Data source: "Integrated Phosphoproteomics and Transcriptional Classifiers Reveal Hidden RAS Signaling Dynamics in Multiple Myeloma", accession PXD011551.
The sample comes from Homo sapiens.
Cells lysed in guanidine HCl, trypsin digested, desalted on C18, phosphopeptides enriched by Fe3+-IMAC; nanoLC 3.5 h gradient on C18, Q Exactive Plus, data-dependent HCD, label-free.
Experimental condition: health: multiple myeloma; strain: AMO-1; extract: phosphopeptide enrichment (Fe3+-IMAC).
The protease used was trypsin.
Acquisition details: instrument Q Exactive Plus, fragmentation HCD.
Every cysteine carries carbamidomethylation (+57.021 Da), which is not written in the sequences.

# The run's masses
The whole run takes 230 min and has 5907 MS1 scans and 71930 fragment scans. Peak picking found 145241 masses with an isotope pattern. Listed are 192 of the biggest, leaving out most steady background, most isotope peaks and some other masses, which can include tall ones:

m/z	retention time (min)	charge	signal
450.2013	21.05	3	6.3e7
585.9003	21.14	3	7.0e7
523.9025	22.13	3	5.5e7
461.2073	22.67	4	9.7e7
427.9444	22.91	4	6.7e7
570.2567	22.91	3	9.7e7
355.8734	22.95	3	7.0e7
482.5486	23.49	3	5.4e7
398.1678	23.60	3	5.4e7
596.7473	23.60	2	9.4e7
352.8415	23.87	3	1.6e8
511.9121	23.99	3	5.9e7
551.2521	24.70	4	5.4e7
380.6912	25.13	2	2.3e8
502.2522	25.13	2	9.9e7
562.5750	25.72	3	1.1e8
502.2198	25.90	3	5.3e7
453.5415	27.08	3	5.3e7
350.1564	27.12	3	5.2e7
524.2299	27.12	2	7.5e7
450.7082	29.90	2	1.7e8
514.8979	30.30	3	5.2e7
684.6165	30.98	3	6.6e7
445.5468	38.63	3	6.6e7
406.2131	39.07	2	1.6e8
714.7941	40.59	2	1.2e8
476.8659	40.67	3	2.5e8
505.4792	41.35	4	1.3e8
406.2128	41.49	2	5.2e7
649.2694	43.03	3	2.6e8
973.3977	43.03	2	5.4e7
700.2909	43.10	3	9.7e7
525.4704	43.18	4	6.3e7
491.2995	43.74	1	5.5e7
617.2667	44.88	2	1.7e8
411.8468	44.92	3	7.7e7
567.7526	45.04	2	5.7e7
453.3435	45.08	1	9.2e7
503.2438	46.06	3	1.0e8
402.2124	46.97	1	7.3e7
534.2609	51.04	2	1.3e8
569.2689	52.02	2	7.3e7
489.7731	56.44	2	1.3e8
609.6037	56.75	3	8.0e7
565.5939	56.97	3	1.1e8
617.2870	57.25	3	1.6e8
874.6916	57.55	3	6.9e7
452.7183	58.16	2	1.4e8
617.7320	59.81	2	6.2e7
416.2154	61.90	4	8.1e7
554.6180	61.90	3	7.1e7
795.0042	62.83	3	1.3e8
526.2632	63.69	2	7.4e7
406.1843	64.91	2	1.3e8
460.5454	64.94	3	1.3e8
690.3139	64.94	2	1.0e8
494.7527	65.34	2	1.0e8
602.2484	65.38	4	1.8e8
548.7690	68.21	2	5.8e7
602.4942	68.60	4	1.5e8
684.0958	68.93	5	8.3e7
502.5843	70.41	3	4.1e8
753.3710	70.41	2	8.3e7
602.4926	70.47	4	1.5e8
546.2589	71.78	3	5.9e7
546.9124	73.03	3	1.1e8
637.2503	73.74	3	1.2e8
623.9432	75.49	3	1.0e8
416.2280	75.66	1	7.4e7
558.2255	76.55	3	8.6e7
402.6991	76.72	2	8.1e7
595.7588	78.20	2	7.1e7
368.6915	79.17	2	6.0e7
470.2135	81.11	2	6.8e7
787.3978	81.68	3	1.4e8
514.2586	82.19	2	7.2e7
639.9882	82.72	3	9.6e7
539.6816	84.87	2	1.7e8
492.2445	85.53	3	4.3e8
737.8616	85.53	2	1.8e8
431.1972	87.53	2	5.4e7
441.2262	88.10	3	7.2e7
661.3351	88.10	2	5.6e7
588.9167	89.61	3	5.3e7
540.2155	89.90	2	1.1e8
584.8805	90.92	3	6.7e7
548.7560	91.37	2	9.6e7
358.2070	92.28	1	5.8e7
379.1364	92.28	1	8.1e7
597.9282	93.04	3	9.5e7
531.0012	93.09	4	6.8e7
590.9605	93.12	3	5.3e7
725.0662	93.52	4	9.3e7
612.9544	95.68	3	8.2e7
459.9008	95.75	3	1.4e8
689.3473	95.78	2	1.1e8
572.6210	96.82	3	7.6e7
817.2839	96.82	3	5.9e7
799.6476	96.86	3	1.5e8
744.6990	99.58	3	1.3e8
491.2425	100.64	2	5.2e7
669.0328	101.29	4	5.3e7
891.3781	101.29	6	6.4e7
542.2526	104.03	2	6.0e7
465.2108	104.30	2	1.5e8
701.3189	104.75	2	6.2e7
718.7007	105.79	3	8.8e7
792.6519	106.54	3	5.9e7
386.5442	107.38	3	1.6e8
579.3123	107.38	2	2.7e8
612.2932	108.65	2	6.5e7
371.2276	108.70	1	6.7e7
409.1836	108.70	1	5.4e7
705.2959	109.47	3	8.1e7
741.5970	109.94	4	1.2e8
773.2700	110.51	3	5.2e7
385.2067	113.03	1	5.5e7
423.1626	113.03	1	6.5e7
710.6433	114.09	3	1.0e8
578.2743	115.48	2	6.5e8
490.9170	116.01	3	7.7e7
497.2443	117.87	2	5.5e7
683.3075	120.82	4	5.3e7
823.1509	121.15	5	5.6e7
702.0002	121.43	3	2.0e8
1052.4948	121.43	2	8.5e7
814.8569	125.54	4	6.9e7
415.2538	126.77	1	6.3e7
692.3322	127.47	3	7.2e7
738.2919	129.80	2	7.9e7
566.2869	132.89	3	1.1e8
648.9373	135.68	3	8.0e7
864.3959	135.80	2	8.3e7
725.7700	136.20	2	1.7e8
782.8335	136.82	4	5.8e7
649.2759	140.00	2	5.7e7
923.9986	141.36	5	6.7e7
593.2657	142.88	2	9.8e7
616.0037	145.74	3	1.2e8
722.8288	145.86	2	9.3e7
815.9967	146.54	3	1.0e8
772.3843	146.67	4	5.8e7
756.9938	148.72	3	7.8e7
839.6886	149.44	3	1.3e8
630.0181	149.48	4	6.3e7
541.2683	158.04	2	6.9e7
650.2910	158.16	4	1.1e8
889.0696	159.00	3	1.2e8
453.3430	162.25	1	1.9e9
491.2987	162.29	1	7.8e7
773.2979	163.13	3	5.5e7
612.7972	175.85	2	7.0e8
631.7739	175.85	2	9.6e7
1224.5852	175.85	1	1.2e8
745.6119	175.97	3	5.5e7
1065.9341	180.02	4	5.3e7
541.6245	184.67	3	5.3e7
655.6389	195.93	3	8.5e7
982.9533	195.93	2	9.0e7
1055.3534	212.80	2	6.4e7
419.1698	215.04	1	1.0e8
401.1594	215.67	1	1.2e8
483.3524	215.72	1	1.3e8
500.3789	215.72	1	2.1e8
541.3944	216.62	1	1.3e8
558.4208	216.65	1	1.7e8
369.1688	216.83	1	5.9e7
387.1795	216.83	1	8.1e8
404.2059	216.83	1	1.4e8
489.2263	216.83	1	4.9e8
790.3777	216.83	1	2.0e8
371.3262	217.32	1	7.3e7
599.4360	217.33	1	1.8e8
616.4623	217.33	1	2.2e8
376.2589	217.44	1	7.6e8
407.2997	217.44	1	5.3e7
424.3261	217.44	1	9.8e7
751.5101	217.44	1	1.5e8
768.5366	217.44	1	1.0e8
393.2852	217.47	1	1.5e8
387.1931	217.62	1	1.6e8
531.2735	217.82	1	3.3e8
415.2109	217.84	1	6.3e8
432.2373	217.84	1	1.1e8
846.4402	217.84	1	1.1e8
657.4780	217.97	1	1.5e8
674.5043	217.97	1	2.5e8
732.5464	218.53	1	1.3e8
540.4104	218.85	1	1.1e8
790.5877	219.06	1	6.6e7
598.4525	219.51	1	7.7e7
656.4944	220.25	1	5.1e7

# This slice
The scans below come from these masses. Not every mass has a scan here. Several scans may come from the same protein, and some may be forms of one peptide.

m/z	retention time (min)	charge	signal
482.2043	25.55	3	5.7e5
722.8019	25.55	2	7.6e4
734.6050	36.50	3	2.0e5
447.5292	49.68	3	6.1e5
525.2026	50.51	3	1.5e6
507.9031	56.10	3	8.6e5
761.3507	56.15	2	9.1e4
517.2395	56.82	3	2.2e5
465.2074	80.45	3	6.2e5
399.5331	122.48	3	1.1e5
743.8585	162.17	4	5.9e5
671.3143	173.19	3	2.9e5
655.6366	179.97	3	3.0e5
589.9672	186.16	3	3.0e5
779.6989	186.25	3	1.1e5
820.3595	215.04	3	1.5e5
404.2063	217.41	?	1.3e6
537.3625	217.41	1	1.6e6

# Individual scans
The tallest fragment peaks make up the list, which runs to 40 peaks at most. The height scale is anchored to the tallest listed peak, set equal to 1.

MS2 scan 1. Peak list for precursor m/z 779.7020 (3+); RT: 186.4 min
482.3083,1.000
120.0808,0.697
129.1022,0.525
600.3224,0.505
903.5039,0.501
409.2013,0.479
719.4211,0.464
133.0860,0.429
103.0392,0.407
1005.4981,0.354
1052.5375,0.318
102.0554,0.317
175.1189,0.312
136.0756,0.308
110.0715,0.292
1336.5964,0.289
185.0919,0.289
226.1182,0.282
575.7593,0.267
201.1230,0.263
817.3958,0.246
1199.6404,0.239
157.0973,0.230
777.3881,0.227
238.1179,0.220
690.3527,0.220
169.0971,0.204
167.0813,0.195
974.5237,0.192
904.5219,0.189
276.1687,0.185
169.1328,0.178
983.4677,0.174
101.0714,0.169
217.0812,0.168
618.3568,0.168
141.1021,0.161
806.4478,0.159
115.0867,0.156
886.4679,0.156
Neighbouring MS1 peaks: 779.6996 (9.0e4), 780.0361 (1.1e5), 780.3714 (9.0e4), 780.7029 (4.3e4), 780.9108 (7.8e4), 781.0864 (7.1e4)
Peak identities:
* 102.0554 = immonium E
* 120.0808 = immonium F
* 141.1021 = PA-CO internal
* 157.0973 = PS-CO internal
* 167.0813 = PS-H2O internal
* 169.0971 = PA internal
* 175.1189 = y1
* 185.0919 = PS internal
* 201.1230 = SL internal
* 217.0812 = SE internal
* 276.1687 = y5-H3PO4++
* 409.2013 = y7++
* 482.3083 = y4
* 690.3527 = b6
* 719.4211 = y7-H3PO4
* 777.3881 = b7
* 806.4478 = y8-H3PO4
* 817.3958 = y7
* 903.5039 = y9-H3PO4
* 983.4677 = y9-H2O
* 1005.4981 = b9
* 1336.5964 = b12
Best hit: TGRDLFSLDSEDPSPAS(+79.97)PPLR
Certainty: 0.90
Other possibilities: nothing close
From: PAXIP1-associated glutamate-rich protein 1 (PAGR1, Q9BTK6)

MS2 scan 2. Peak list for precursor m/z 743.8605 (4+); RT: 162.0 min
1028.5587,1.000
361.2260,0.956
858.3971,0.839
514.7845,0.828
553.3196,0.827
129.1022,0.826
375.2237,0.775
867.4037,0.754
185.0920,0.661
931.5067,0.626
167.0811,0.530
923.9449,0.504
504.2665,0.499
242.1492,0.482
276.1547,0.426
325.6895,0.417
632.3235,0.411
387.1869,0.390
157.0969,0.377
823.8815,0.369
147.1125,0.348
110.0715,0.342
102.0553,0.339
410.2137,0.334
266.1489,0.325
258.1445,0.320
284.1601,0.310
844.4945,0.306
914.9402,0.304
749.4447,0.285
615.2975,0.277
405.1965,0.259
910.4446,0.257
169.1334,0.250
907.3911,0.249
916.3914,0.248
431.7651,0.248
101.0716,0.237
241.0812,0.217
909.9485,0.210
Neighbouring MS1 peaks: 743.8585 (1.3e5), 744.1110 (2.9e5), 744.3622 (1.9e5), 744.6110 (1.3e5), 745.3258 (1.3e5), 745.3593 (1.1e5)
Peak identities:
* 101.0716 = immonium Q
* 102.0553 = immonium E
* 110.0715 = immonium H
* 129.1022 = y1-H2O
* 147.1125 = y1
* 157.0969 = PS-CO internal
* 167.0811 = PS-H2O internal
* 185.0920 = PS internal
* 242.1492 = LQ internal
* 258.1445 = y2-H2O
* 266.1489 = PSV-H2O internal
* 276.1547 = y2
* 284.1601 = PSV internal
* 325.6895 = b7-H3PO4++
* 375.2237 = b8-H3PO4++
* 387.1869 = y3-H2O
* 405.1965 = y3
* 431.7651 = b9-H3PO4++
* 504.2665 = y4
* 514.7845 = y9++
* 553.3196 = b6-H3PO4
* 615.2975 = y5-NH3
* 632.3235 = y5
* 749.4447 = b8-H3PO4
* 823.8815 = b15-H3PO4++
* 867.4037 = b16-H3PO4++
* 907.3911 = b16-H2O++
* 916.3914 = b16++
* 923.9449 = b17-H3PO4++
* 931.5067 = y8
* 1028.5587 = y9
Best hit: RKGAAS(+79.97)PVLQEDHCDSLPSVLQVEEK
Certainty: 0.99
Other possibilities: nothing close
From: Junction-mediating and -regulatory protein (JMY, Q8N9B5)

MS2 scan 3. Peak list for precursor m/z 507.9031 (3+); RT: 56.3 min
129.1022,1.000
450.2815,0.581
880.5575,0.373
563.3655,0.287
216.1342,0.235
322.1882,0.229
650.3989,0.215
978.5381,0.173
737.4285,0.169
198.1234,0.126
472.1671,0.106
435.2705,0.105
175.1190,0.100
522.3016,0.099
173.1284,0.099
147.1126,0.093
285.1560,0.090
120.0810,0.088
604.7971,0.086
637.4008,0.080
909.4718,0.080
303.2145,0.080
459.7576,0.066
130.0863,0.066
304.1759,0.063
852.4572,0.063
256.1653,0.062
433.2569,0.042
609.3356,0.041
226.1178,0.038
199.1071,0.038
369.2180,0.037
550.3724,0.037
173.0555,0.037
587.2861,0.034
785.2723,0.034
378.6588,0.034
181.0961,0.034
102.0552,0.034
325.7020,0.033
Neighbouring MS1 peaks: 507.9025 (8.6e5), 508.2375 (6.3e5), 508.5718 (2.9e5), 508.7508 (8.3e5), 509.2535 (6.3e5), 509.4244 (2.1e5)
Peak identities:
* 102.0552 = immonium E
* 120.0810 = immonium F
* 129.1022 = y1-H2O
* 130.0863 = y1-NH3
* 147.1126 = y1
* 173.0555 = GD internal
* 198.1234 = b2-H2O
* 199.1071 = b2-NH3
* 216.1342 = b2
* 285.1560 = b3-H3PO4
* 303.2145 = y2
* 304.1759 = FR internal
* 325.7020 = y5++
* 369.2180 = y6++
* 433.2569 = y3-NH3
* 450.2815 = y3
* 563.3655 = y4
* 604.7971 = y11-H3PO4++
* 650.3989 = y5
* 737.4285 = y6
* 785.2723 = b7
* 852.4572 = y7
* 909.4718 = y8
Best hit: SKS(+79.97)ETGDSSIFRK
Certainty: 0.90
Other possibilities: SKSET(+79.97)GDSSIFRK - 0.10
From: Signal-induced proliferation-associated 1-like protein 1 (SIPA1L1, O43166)

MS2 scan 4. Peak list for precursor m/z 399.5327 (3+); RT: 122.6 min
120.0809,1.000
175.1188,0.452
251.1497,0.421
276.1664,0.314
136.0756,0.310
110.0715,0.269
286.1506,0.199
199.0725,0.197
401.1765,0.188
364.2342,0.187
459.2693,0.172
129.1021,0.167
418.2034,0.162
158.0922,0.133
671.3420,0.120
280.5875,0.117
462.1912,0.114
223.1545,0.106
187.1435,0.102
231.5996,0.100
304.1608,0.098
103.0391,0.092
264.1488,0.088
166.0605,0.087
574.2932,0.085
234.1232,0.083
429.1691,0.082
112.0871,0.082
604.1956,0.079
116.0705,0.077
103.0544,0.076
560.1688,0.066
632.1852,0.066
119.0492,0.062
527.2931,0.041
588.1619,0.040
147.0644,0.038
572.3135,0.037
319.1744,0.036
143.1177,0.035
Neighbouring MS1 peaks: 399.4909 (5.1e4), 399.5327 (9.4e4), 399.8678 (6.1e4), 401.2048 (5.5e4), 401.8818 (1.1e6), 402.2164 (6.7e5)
Peak identities:
* 110.0715 = immonium H
* 112.0871 = immonium R-NH3
* 136.0756 = immonium Y
* 158.0922 = y1-NH3
* 175.1188 = y1
* 223.1545 = a2
* 251.1497 = b2
* 264.1488 = b4++
* 276.1664 = y2
* 364.2342 = b3
* 527.2931 = b4
* 572.3135 = y5-H3PO4
Best hit: LHLYNS(+79.97)LTR
Certainty: 0.95
Other possibilities: nothing close
From: Cysteine--tRNA ligase, cytoplasmic (CARS1, P49589)

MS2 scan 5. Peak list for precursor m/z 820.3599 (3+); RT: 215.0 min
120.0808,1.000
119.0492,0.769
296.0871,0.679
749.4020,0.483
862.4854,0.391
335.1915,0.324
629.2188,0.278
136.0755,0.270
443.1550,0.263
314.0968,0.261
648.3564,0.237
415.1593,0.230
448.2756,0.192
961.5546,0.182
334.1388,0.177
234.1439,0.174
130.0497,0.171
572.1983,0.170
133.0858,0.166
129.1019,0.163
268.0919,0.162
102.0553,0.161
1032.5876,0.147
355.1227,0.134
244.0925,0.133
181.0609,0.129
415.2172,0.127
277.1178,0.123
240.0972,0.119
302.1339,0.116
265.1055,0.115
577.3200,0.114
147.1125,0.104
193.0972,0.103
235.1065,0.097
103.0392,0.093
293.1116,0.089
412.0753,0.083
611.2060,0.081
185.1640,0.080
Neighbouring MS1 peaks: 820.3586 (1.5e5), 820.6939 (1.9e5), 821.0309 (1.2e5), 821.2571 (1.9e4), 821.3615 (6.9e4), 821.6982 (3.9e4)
Peak identities:
* 102.0553 = a1
* 120.0808 = immonium F
* 129.1019 = y1-H2O
* 130.0497 = b1
* 136.0755 = immonium Y
* 147.1125 = y1
* 234.1439 = y2
* 244.0925 = QD internal
* 277.1178 = FE internal
* 293.1116 = YE internal
* 302.1339 = TAE internal
* 314.0968 = b3-H3PO4
* 334.1388 = FEG internal
* 335.1915 = y3
* 412.0753 = b3
* 415.2172 = LTAE internal
* 448.2756 = y4
* 577.3200 = y5
* 648.3564 = y6
* 749.4020 = y7
* 862.4854 = y8
* 961.5546 = y9
* 1032.5876 = y10
Best hit: (+42.01)-SS(+79.97)DFEGYEQDFAVLTAEITSK
Certainty: 0.70
Other possibilities: (+42.01)-S(+79.97)SDFEGYEQDFAVLTAEITSK - 0.25
From: Vesicle transport through interaction with t-SNAREs homolog 1A (VTI1A, Q96AJ9)

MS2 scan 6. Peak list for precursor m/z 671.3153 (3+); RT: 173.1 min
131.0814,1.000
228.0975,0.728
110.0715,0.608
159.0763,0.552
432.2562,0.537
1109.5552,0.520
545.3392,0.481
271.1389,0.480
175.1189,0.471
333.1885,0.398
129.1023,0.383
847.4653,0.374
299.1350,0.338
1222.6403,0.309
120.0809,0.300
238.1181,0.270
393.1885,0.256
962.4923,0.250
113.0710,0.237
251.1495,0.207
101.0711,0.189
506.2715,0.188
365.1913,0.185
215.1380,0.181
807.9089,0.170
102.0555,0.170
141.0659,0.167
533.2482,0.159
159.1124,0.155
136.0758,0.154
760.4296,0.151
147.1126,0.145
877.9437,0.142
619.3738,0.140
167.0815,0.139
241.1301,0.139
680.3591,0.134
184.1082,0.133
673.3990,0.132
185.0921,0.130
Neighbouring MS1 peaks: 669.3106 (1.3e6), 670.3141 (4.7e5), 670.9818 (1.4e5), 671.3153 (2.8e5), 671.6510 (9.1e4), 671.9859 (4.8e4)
Peak identities:
* 101.0711 = immonium Q
* 110.0715 = immonium H
* 120.0809 = immonium F
* 131.0814 = a2
* 141.0659 = b2-H2O
* 159.0763 = b2
* 167.0815 = PS-H2O internal
* 175.1189 = y1
* 185.0921 = PS internal
* 228.0975 = b3-H3PO4
* 251.1495 = HL internal
* 299.1350 = b4-H3PO4
* 333.1885 = y3
* 393.1885 = PSAH internal
* 432.2562 = y4
* 506.2715 = PSAHL internal
* 545.3392 = y5
* 673.3990 = y6
* 680.3591 = y12++
* 760.4296 = y7
* 807.9089 = y15++
* 847.4653 = y8
* 877.9437 = y17-H3PO4++
* 962.4923 = y9
* 1109.5552 = y10
* 1222.6403 = y11
Best hit: SAS(+79.97)APSAHLFDSSQLVSAR at M+1
Certainty: 0.90
Other possibilities: SASAPS(+79.97)AHLFDSSQLVSAR at M+1 - 0.05
From: Junction-mediating and -regulatory protein (JMY, Q8N9B5)

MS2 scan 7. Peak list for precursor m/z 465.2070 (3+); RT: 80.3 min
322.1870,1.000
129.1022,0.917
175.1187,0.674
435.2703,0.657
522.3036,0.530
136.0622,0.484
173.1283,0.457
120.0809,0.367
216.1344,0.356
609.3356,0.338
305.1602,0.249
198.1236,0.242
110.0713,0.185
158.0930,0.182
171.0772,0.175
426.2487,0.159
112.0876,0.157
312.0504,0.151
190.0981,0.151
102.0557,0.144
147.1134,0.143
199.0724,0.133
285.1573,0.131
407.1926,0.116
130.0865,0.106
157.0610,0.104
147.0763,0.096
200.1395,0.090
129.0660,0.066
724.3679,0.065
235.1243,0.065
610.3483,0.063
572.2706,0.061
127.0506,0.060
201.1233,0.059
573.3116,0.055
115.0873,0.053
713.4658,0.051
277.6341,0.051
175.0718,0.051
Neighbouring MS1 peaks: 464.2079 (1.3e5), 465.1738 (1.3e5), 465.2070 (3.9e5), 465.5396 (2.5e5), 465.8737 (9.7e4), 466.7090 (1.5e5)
Peak identities:
* 102.0557 = immonium E
* 112.0876 = immonium R-NH3
* 120.0809 = immonium F
* 147.0763 = SS-CO internal
* 157.0610 = SS-H2O internal
* 158.0930 = y1-NH3
* 173.1283 = SI-CO internal
* 175.0718 = SS internal
* 175.1187 = y1
* 198.1236 = b2-H2O
* 201.1233 = SI internal
* 216.1344 = b2
* 285.1573 = b3-H3PO4
* 305.1602 = y2-NH3
* 322.1870 = y2
* 435.2703 = y3
* 522.3036 = y4
* 572.2706 = b6-H3PO4
* 609.3356 = y5
* 724.3679 = y6
Best hit: SKS(+79.97)ETGDSSIFR
Certainty: 0.40
Other possibilities: S(+79.97)KSETGDSSIFR - 0.40; SKSET(+79.97)GDSSIFR - 0.20
From: Signal-induced proliferation-associated 1-like protein 1 (SIPA1L1, O43166)

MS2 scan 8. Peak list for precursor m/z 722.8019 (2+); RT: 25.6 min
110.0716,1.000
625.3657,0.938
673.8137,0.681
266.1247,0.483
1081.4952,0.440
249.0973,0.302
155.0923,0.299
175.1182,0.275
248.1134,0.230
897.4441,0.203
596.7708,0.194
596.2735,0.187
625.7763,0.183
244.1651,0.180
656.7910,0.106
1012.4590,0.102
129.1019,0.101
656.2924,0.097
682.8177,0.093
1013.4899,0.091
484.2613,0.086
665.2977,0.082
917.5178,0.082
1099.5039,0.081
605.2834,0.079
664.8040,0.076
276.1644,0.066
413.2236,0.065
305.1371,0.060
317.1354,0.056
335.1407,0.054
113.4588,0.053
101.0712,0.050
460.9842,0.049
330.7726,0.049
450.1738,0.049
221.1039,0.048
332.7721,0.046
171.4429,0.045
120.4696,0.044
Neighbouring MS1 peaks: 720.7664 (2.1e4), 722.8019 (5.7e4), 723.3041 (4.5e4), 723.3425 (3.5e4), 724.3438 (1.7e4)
Peak identities:
* 101.0712 = immonium Q
* 110.0716 = immonium H
* 175.1182 = y1
* 248.1134 = b2-H2O
* 249.0973 = b2-NH3
* 266.1247 = b2
* 276.1644 = y2
* 335.1407 = b3-H3PO4
* 413.2236 = y3
* 450.1738 = b4-H3PO4
* 484.2613 = y4
* 605.2834 = y11-H3PO4++
* 673.8137 = precursor-H3PO4++
* 897.4441 = y8
* 1081.4952 = y10-H3PO4
Best hit: HQS(+79.97)DGNEIAHTR
Certainty: 0.99
Other possibilities: nothing close
From: Signal-induced proliferation-associated 1-like protein 1 (SIPA1L1, O43166)

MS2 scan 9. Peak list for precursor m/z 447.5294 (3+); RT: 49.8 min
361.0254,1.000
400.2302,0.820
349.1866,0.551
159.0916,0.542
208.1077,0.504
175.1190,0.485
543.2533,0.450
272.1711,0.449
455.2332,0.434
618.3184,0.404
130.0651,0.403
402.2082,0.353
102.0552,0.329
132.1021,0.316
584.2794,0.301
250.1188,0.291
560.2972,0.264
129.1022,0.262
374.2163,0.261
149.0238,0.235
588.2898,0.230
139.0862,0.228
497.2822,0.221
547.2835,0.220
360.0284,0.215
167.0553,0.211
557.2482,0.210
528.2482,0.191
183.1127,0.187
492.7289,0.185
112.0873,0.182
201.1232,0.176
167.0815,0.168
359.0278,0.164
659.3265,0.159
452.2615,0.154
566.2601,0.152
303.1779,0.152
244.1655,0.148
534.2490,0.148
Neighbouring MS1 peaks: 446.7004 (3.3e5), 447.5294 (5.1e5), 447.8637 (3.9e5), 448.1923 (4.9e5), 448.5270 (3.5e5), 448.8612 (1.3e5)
Peak identities:
* 102.0552 = immonium E
* 112.0873 = immonium R-NH3
* 159.0916 = immonium W
* 175.1190 = y1
* 272.1711 = y2
* 303.1779 = a3
* 374.2163 = a4
* 402.2082 = b4
* 455.2332 = y5-H3PO4
* 560.2972 = a5
* 584.2794 = y6-H3PO4
* 588.2898 = b5
* 659.3265 = b6
Best hit: RSSAWAEGGS(+79.97)PR
Certainty: 0.99
Other possibilities: nothing close
From: Junction-mediating and -regulatory protein (JMY, Q8N9B5)

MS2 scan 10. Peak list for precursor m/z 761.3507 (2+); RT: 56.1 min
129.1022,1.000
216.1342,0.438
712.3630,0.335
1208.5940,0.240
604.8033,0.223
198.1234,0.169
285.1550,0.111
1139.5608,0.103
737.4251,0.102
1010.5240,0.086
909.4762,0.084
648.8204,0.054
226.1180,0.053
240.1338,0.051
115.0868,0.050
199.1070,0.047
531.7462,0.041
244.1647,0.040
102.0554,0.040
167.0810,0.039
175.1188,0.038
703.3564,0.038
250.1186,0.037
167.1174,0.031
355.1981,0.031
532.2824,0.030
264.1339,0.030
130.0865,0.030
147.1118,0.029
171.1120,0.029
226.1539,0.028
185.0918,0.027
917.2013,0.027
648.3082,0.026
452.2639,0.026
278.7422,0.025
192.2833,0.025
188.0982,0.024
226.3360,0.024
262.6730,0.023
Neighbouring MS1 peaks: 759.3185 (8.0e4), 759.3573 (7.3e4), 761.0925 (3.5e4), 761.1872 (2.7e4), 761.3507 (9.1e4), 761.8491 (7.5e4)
The same neutral mass as scan 3, at another charge and at about the same time. Recurring here: that scan's b2, y1, y6 and y8.
Peak identities:
* 102.0554 = immonium E
* 129.1022 = y1-H2O
* 130.0865 = y1-NH3
* 147.1118 = y1
* 198.1234 = b2-H2O
* 199.1070 = b2-NH3
* 216.1342 = b2
* 285.1550 = b3-H3PO4
* 604.8033 = y11-H3PO4++
* 712.3630 = precursor-H3PO4++
* 737.4251 = y6
* 909.4762 = y8
* 1010.5240 = y9
* 1139.5608 = y10
* 1208.5940 = y11-H3PO4
Best hit: SKS(+79.97)ETGDSSIFRK
Certainty: 0.99
Other possibilities: nothing close
From: Signal-induced proliferation-associated 1-like protein 1 (SIPA1L1, O43166)

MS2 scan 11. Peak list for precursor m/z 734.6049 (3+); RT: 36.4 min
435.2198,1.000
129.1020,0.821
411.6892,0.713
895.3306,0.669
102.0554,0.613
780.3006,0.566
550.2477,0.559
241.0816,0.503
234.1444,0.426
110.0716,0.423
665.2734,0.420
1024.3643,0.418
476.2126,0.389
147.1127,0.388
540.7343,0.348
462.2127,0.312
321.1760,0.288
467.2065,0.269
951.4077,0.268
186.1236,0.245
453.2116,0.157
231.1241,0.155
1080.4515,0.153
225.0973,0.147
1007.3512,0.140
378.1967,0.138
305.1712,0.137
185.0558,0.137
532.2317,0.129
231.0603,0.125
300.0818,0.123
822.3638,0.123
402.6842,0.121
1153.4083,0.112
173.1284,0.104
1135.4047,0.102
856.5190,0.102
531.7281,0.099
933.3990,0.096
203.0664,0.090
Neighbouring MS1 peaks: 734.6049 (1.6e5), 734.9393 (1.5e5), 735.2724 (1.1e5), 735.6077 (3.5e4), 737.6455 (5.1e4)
Peak identities:
* 102.0554 = immonium E
* 110.0716 = immonium H
* 129.1020 = y1-H2O
* 147.1127 = y1
* 186.1236 = b2
* 203.0664 = DD-CO internal
* 225.0973 = HS internal
* 231.0603 = DD internal
* 234.1444 = y2
* 305.1712 = b3-H2O
* 321.1760 = y3
* 378.1967 = y4
* 411.6892 = b8-H3PO4++
* 435.2198 = y5
* 453.2116 = HSLD internal
* 476.2126 = b9-H3PO4++
* 532.2317 = y6-H2O
* 540.7343 = b10-H3PO4++
* 550.2477 = y6
* 665.2734 = y7
* 780.3006 = y8
* 895.3306 = y9
* 951.4077 = b9-H3PO4
* 1007.3512 = y10-NH3
* 1024.3643 = y10
* 1080.4515 = b10-H3PO4
* 1135.4047 = y11-H2O
* 1153.4083 = y11
Best hit: GKHSLDS(+79.97)DEEEDDDDGGSSK
Certainty: 0.60
Other possibilities: GKHS(+79.97)LDSDEEEDDDDGGSSK - 0.40
From: CD2 antigen cytoplasmic tail-binding protein 2 (CD2BP2, O95400)

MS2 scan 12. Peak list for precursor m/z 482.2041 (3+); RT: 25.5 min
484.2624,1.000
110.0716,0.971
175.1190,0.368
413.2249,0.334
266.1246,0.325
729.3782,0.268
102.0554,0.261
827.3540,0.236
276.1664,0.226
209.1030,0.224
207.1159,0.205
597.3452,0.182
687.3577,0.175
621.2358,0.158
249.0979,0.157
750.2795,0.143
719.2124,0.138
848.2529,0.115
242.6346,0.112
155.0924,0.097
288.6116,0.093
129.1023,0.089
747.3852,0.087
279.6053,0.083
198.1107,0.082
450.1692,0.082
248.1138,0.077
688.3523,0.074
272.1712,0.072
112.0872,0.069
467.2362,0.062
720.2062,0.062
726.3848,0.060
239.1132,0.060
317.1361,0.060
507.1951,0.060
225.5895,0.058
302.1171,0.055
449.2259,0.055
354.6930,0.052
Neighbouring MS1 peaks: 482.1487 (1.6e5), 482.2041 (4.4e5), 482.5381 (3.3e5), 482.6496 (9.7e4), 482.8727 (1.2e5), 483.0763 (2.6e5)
The same neutral mass as scan 8, at another charge and at about the same time. Shared peaks include scan 8's b2, y1, y2, y3 and y4.
Peak identities:
* 102.0554 = immonium E
* 110.0716 = immonium H
* 112.0872 = immonium R-NH3
* 175.1190 = y1
* 198.1107 = y3-H2O++
* 207.1159 = y3++
* 209.1030 = AH internal
* 225.5895 = b4-H3PO4++
* 239.1132 = HT internal
* 242.6346 = y4++
* 248.1138 = b2-H2O
* 249.0979 = b2-NH3
* 266.1246 = b2
* 276.1664 = y2
* 354.6930 = y6-H2O++
* 413.2249 = y3
* 449.2259 = y8++
* 450.1692 = b4-H3PO4
* 467.2362 = y4-NH3
* 484.2624 = y4
* 507.1951 = b5-H3PO4
* 597.3452 = y5
* 621.2358 = b6-H3PO4
* 719.2124 = b6
* 726.3848 = y6
* 750.2795 = b7-H3PO4
* 848.2529 = b7
Best hit: HQS(+79.97)DGNEIAHTR
Certainty: 0.99
Other possibilities: nothing close
From: Signal-induced proliferation-associated 1-like protein 1 (SIPA1L1, O43166)

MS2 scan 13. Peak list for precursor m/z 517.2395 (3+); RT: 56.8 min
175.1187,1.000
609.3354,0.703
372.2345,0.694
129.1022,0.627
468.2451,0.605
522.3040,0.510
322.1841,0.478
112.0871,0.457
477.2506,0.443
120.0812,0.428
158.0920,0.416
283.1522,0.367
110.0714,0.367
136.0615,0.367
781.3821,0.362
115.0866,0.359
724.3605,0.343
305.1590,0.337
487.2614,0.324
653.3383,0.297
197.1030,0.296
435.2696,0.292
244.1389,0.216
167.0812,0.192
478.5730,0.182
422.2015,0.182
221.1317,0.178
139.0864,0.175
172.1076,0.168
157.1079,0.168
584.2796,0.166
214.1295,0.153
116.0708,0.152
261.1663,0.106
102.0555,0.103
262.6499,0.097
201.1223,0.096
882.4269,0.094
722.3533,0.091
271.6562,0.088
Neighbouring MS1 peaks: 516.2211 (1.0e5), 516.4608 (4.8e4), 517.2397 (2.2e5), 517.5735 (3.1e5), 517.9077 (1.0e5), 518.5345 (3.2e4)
Peak identities:
* 102.0555 = immonium E
* 112.0871 = immonium R-NH3
* 120.0812 = immonium F
* 157.1079 = y1-H2O
* 158.0920 = y1-NH3
* 175.1187 = y1
* 201.1223 = SI internal
* 221.1317 = b4-H3PO4++
* 244.1389 = b2
* 305.1590 = y2-NH3
* 322.1841 = y2
* 372.2345 = b3
* 422.2015 = b8-H3PO4++
* 435.2696 = y3
* 522.3040 = y4
* 609.3354 = y5
* 724.3605 = y6
* 781.3821 = y7
* 882.4269 = y8
Best hit: RSKS(+79.97)ETGDSSIFR
Certainty: 0.95
Other possibilities: nothing close
From: Signal-induced proliferation-associated 1-like protein 1 (SIPA1L1, O43166)

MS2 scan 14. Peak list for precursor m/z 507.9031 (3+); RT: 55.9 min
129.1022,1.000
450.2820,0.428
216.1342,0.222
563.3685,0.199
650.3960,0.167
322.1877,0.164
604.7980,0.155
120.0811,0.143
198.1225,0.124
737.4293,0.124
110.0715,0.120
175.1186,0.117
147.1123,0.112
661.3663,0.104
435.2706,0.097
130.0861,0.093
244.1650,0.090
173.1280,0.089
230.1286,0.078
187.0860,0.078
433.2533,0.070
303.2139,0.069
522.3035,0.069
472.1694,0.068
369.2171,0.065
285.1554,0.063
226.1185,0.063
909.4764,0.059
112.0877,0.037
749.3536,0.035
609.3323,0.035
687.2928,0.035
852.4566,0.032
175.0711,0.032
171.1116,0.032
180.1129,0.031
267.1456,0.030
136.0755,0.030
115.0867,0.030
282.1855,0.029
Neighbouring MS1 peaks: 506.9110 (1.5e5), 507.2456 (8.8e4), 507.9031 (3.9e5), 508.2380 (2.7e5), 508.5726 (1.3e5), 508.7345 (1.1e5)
The same precursor as scan 3 and at about the same time. The peaks in common include scan 3's y2, y3, y4, y5, y6, y6++, y7 and y8.
Peak identities:
* 112.0877 = immonium R-NH3
* 120.0811 = immonium F
* 129.1022 = y1-H2O
* 130.0861 = y1-NH3
* 147.1123 = y1
* 175.0711 = SS internal
* 198.1225 = b2-H2O
* 216.1342 = b2
* 282.1855 = y4++
* 285.1554 = b3-H3PO4
* 303.2139 = y2
* 369.2171 = y6++
* 433.2533 = y3-NH3
* 450.2820 = y3
* 563.3685 = y4
* 604.7980 = y11-H3PO4++
* 650.3960 = y5
* 687.2928 = b7-H3PO4
* 737.4293 = y6
* 852.4566 = y7
* 909.4764 = y8
Best hit: SKS(+79.97)ETGDSSIFRK
Certainty: 0.90
Other possibilities: SKSET(+79.97)GDSSIFRK - 0.10
From: Signal-induced proliferation-associated 1-like protein 1 (SIPA1L1, O43166)

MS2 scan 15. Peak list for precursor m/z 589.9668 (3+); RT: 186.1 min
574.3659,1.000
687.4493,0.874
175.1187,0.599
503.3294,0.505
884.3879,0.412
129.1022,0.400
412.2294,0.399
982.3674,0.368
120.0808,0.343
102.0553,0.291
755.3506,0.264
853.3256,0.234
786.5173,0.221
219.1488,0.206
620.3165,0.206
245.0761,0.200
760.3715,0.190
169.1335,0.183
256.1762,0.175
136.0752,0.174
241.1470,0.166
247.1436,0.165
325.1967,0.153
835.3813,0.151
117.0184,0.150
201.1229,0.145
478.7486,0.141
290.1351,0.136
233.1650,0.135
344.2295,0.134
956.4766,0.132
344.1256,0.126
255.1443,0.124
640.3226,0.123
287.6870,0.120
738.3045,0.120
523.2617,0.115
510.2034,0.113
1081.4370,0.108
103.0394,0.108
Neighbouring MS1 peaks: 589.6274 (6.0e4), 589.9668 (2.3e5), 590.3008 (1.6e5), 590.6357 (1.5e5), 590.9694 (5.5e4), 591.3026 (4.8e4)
Peak identities:
* 102.0553 = immonium E
* 120.0808 = b2-NH3++
* 175.1187 = y1
* 201.1229 = SL internal
* 245.0761 = DE internal
* 255.1443 = b5-H3PO4++
* 256.1762 = b2
* 287.6870 = y5++
* 325.1967 = b3-H2O
* 344.1256 = PMD internal
* 344.2295 = y6++
* 412.2294 = b4-H3PO4
* 503.3294 = y4
* 510.2034 = b4
* 574.3659 = y5
* 640.3226 = b6-H3PO4
* 687.4493 = y6
* 738.3045 = b6
* 755.3506 = b7-H3PO4
* 786.5173 = y7
* 853.3256 = b7
* 884.3879 = b8-H3PO4
* 982.3674 = b8
* 1081.4370 = b9
Best hit: RVSS(+79.97)PMDEVLASLKR
Certainty: 0.55
Other possibilities: RVS(+79.97)SPMDEVLASLKR - 0.40
From: Junction-mediating and -regulatory protein (JMY, Q8N9B5)

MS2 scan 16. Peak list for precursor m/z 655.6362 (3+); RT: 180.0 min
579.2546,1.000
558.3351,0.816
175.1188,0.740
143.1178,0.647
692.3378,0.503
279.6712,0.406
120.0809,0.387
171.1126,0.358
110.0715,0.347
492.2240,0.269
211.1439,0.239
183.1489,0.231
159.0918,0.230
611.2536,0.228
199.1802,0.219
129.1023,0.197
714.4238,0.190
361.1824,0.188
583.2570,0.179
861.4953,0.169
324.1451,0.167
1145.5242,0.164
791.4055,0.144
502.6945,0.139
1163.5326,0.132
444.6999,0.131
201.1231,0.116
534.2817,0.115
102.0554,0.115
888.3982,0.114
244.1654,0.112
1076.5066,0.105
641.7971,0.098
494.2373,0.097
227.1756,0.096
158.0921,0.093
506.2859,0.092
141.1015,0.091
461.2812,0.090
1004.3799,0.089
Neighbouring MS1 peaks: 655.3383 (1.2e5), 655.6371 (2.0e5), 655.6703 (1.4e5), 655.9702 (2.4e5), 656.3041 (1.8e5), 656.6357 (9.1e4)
Peak identities:
* 102.0554 = immonium E
* 110.0715 = immonium H
* 143.1178 = a2
* 158.0921 = y1-NH3
* 159.0918 = immonium W
* 171.1126 = b2
* 175.1188 = y1
* 183.1489 = PL-CO internal
* 201.1231 = IS internal
* 211.1439 = PL internal
* 324.1451 = WH internal
* 361.1824 = y3
* 492.2240 = y4
* 534.2817 = PLWH internal
* 579.2546 = y5
* 692.3378 = y6
* 1076.5066 = b10-H3PO4
* 1163.5326 = y11-H3PO4
Best hit: VAPLWHSSS(+79.97)EVISMADR
Certainty: 0.50
Other possibilities: VAPLWHSS(+79.97)SEVISMADR - 0.35; VAPLWHS(+79.97)SSEVISMADR - 0.15
From: Signal-induced proliferation-associated 1-like protein 1 (SIPA1L1, O43166)

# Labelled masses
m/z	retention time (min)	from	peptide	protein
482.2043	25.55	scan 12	HQS(+79.97)DGNEIAHTR	SIPA1L1
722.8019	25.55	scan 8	HQS(+79.97)DGNEIAHTR	SIPA1L1
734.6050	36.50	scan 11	GKHSLDS(+79.97)DEEEDDDDGGSSK (site uncertain)	CD2BP2
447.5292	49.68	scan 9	RSSAWAEGGS(+79.97)PR	JMY
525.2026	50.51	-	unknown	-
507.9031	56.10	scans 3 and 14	SKS(+79.97)ETGDSSIFRK (site uncertain)	SIPA1L1
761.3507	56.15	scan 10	SKS(+79.97)ETGDSSIFRK	SIPA1L1
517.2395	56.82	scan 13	RSKS(+79.97)ETGDSSIFR	SIPA1L1
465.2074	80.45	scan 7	SKS(+79.97)ETGDSSIFR (site uncertain)	SIPA1L1
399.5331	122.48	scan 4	LHLYNS(+79.97)LTR	CARS1
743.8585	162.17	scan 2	RKGAAS(+79.97)PVLQEDHCDSLPSVLQVEEK	JMY
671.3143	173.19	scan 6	SAS(+79.97)APSAHLFDSSQLVSAR at M+1 (site uncertain)	JMY
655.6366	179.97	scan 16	VAPLWHSSS(+79.97)EVISMADR (site uncertain)	SIPA1L1
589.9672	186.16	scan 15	RVSS(+79.97)PMDEVLASLKR (site uncertain)	JMY
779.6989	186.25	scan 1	TGRDLFSLDSEDPSPAS(+79.97)PPLR	PAGR1
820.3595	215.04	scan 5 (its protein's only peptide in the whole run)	(+42.01)-SS(+79.97)DFEGYEQDFAVLTAEITSK (site uncertain)	VTI1A (rests on one peptide)
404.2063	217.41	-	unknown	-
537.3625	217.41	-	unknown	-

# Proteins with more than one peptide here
- Scans 2, 6, 9 and 15: 4 peptides of Junction-mediating and -regulatory protein (JMY, Q8N9B5). These scans cover residues 106-117, 708-733, 854-872 and 886-900 of its 988 residues.
- Scans 3, 7, 8, 10, 12, 13, 14 and 16: 5 peptides of Signal-induced proliferation-associated 1-like protein 1 (SIPA1L1, O43166). These scans cover residues 285-298, 1359-1375 and 1506-1517 of its 1804 residues.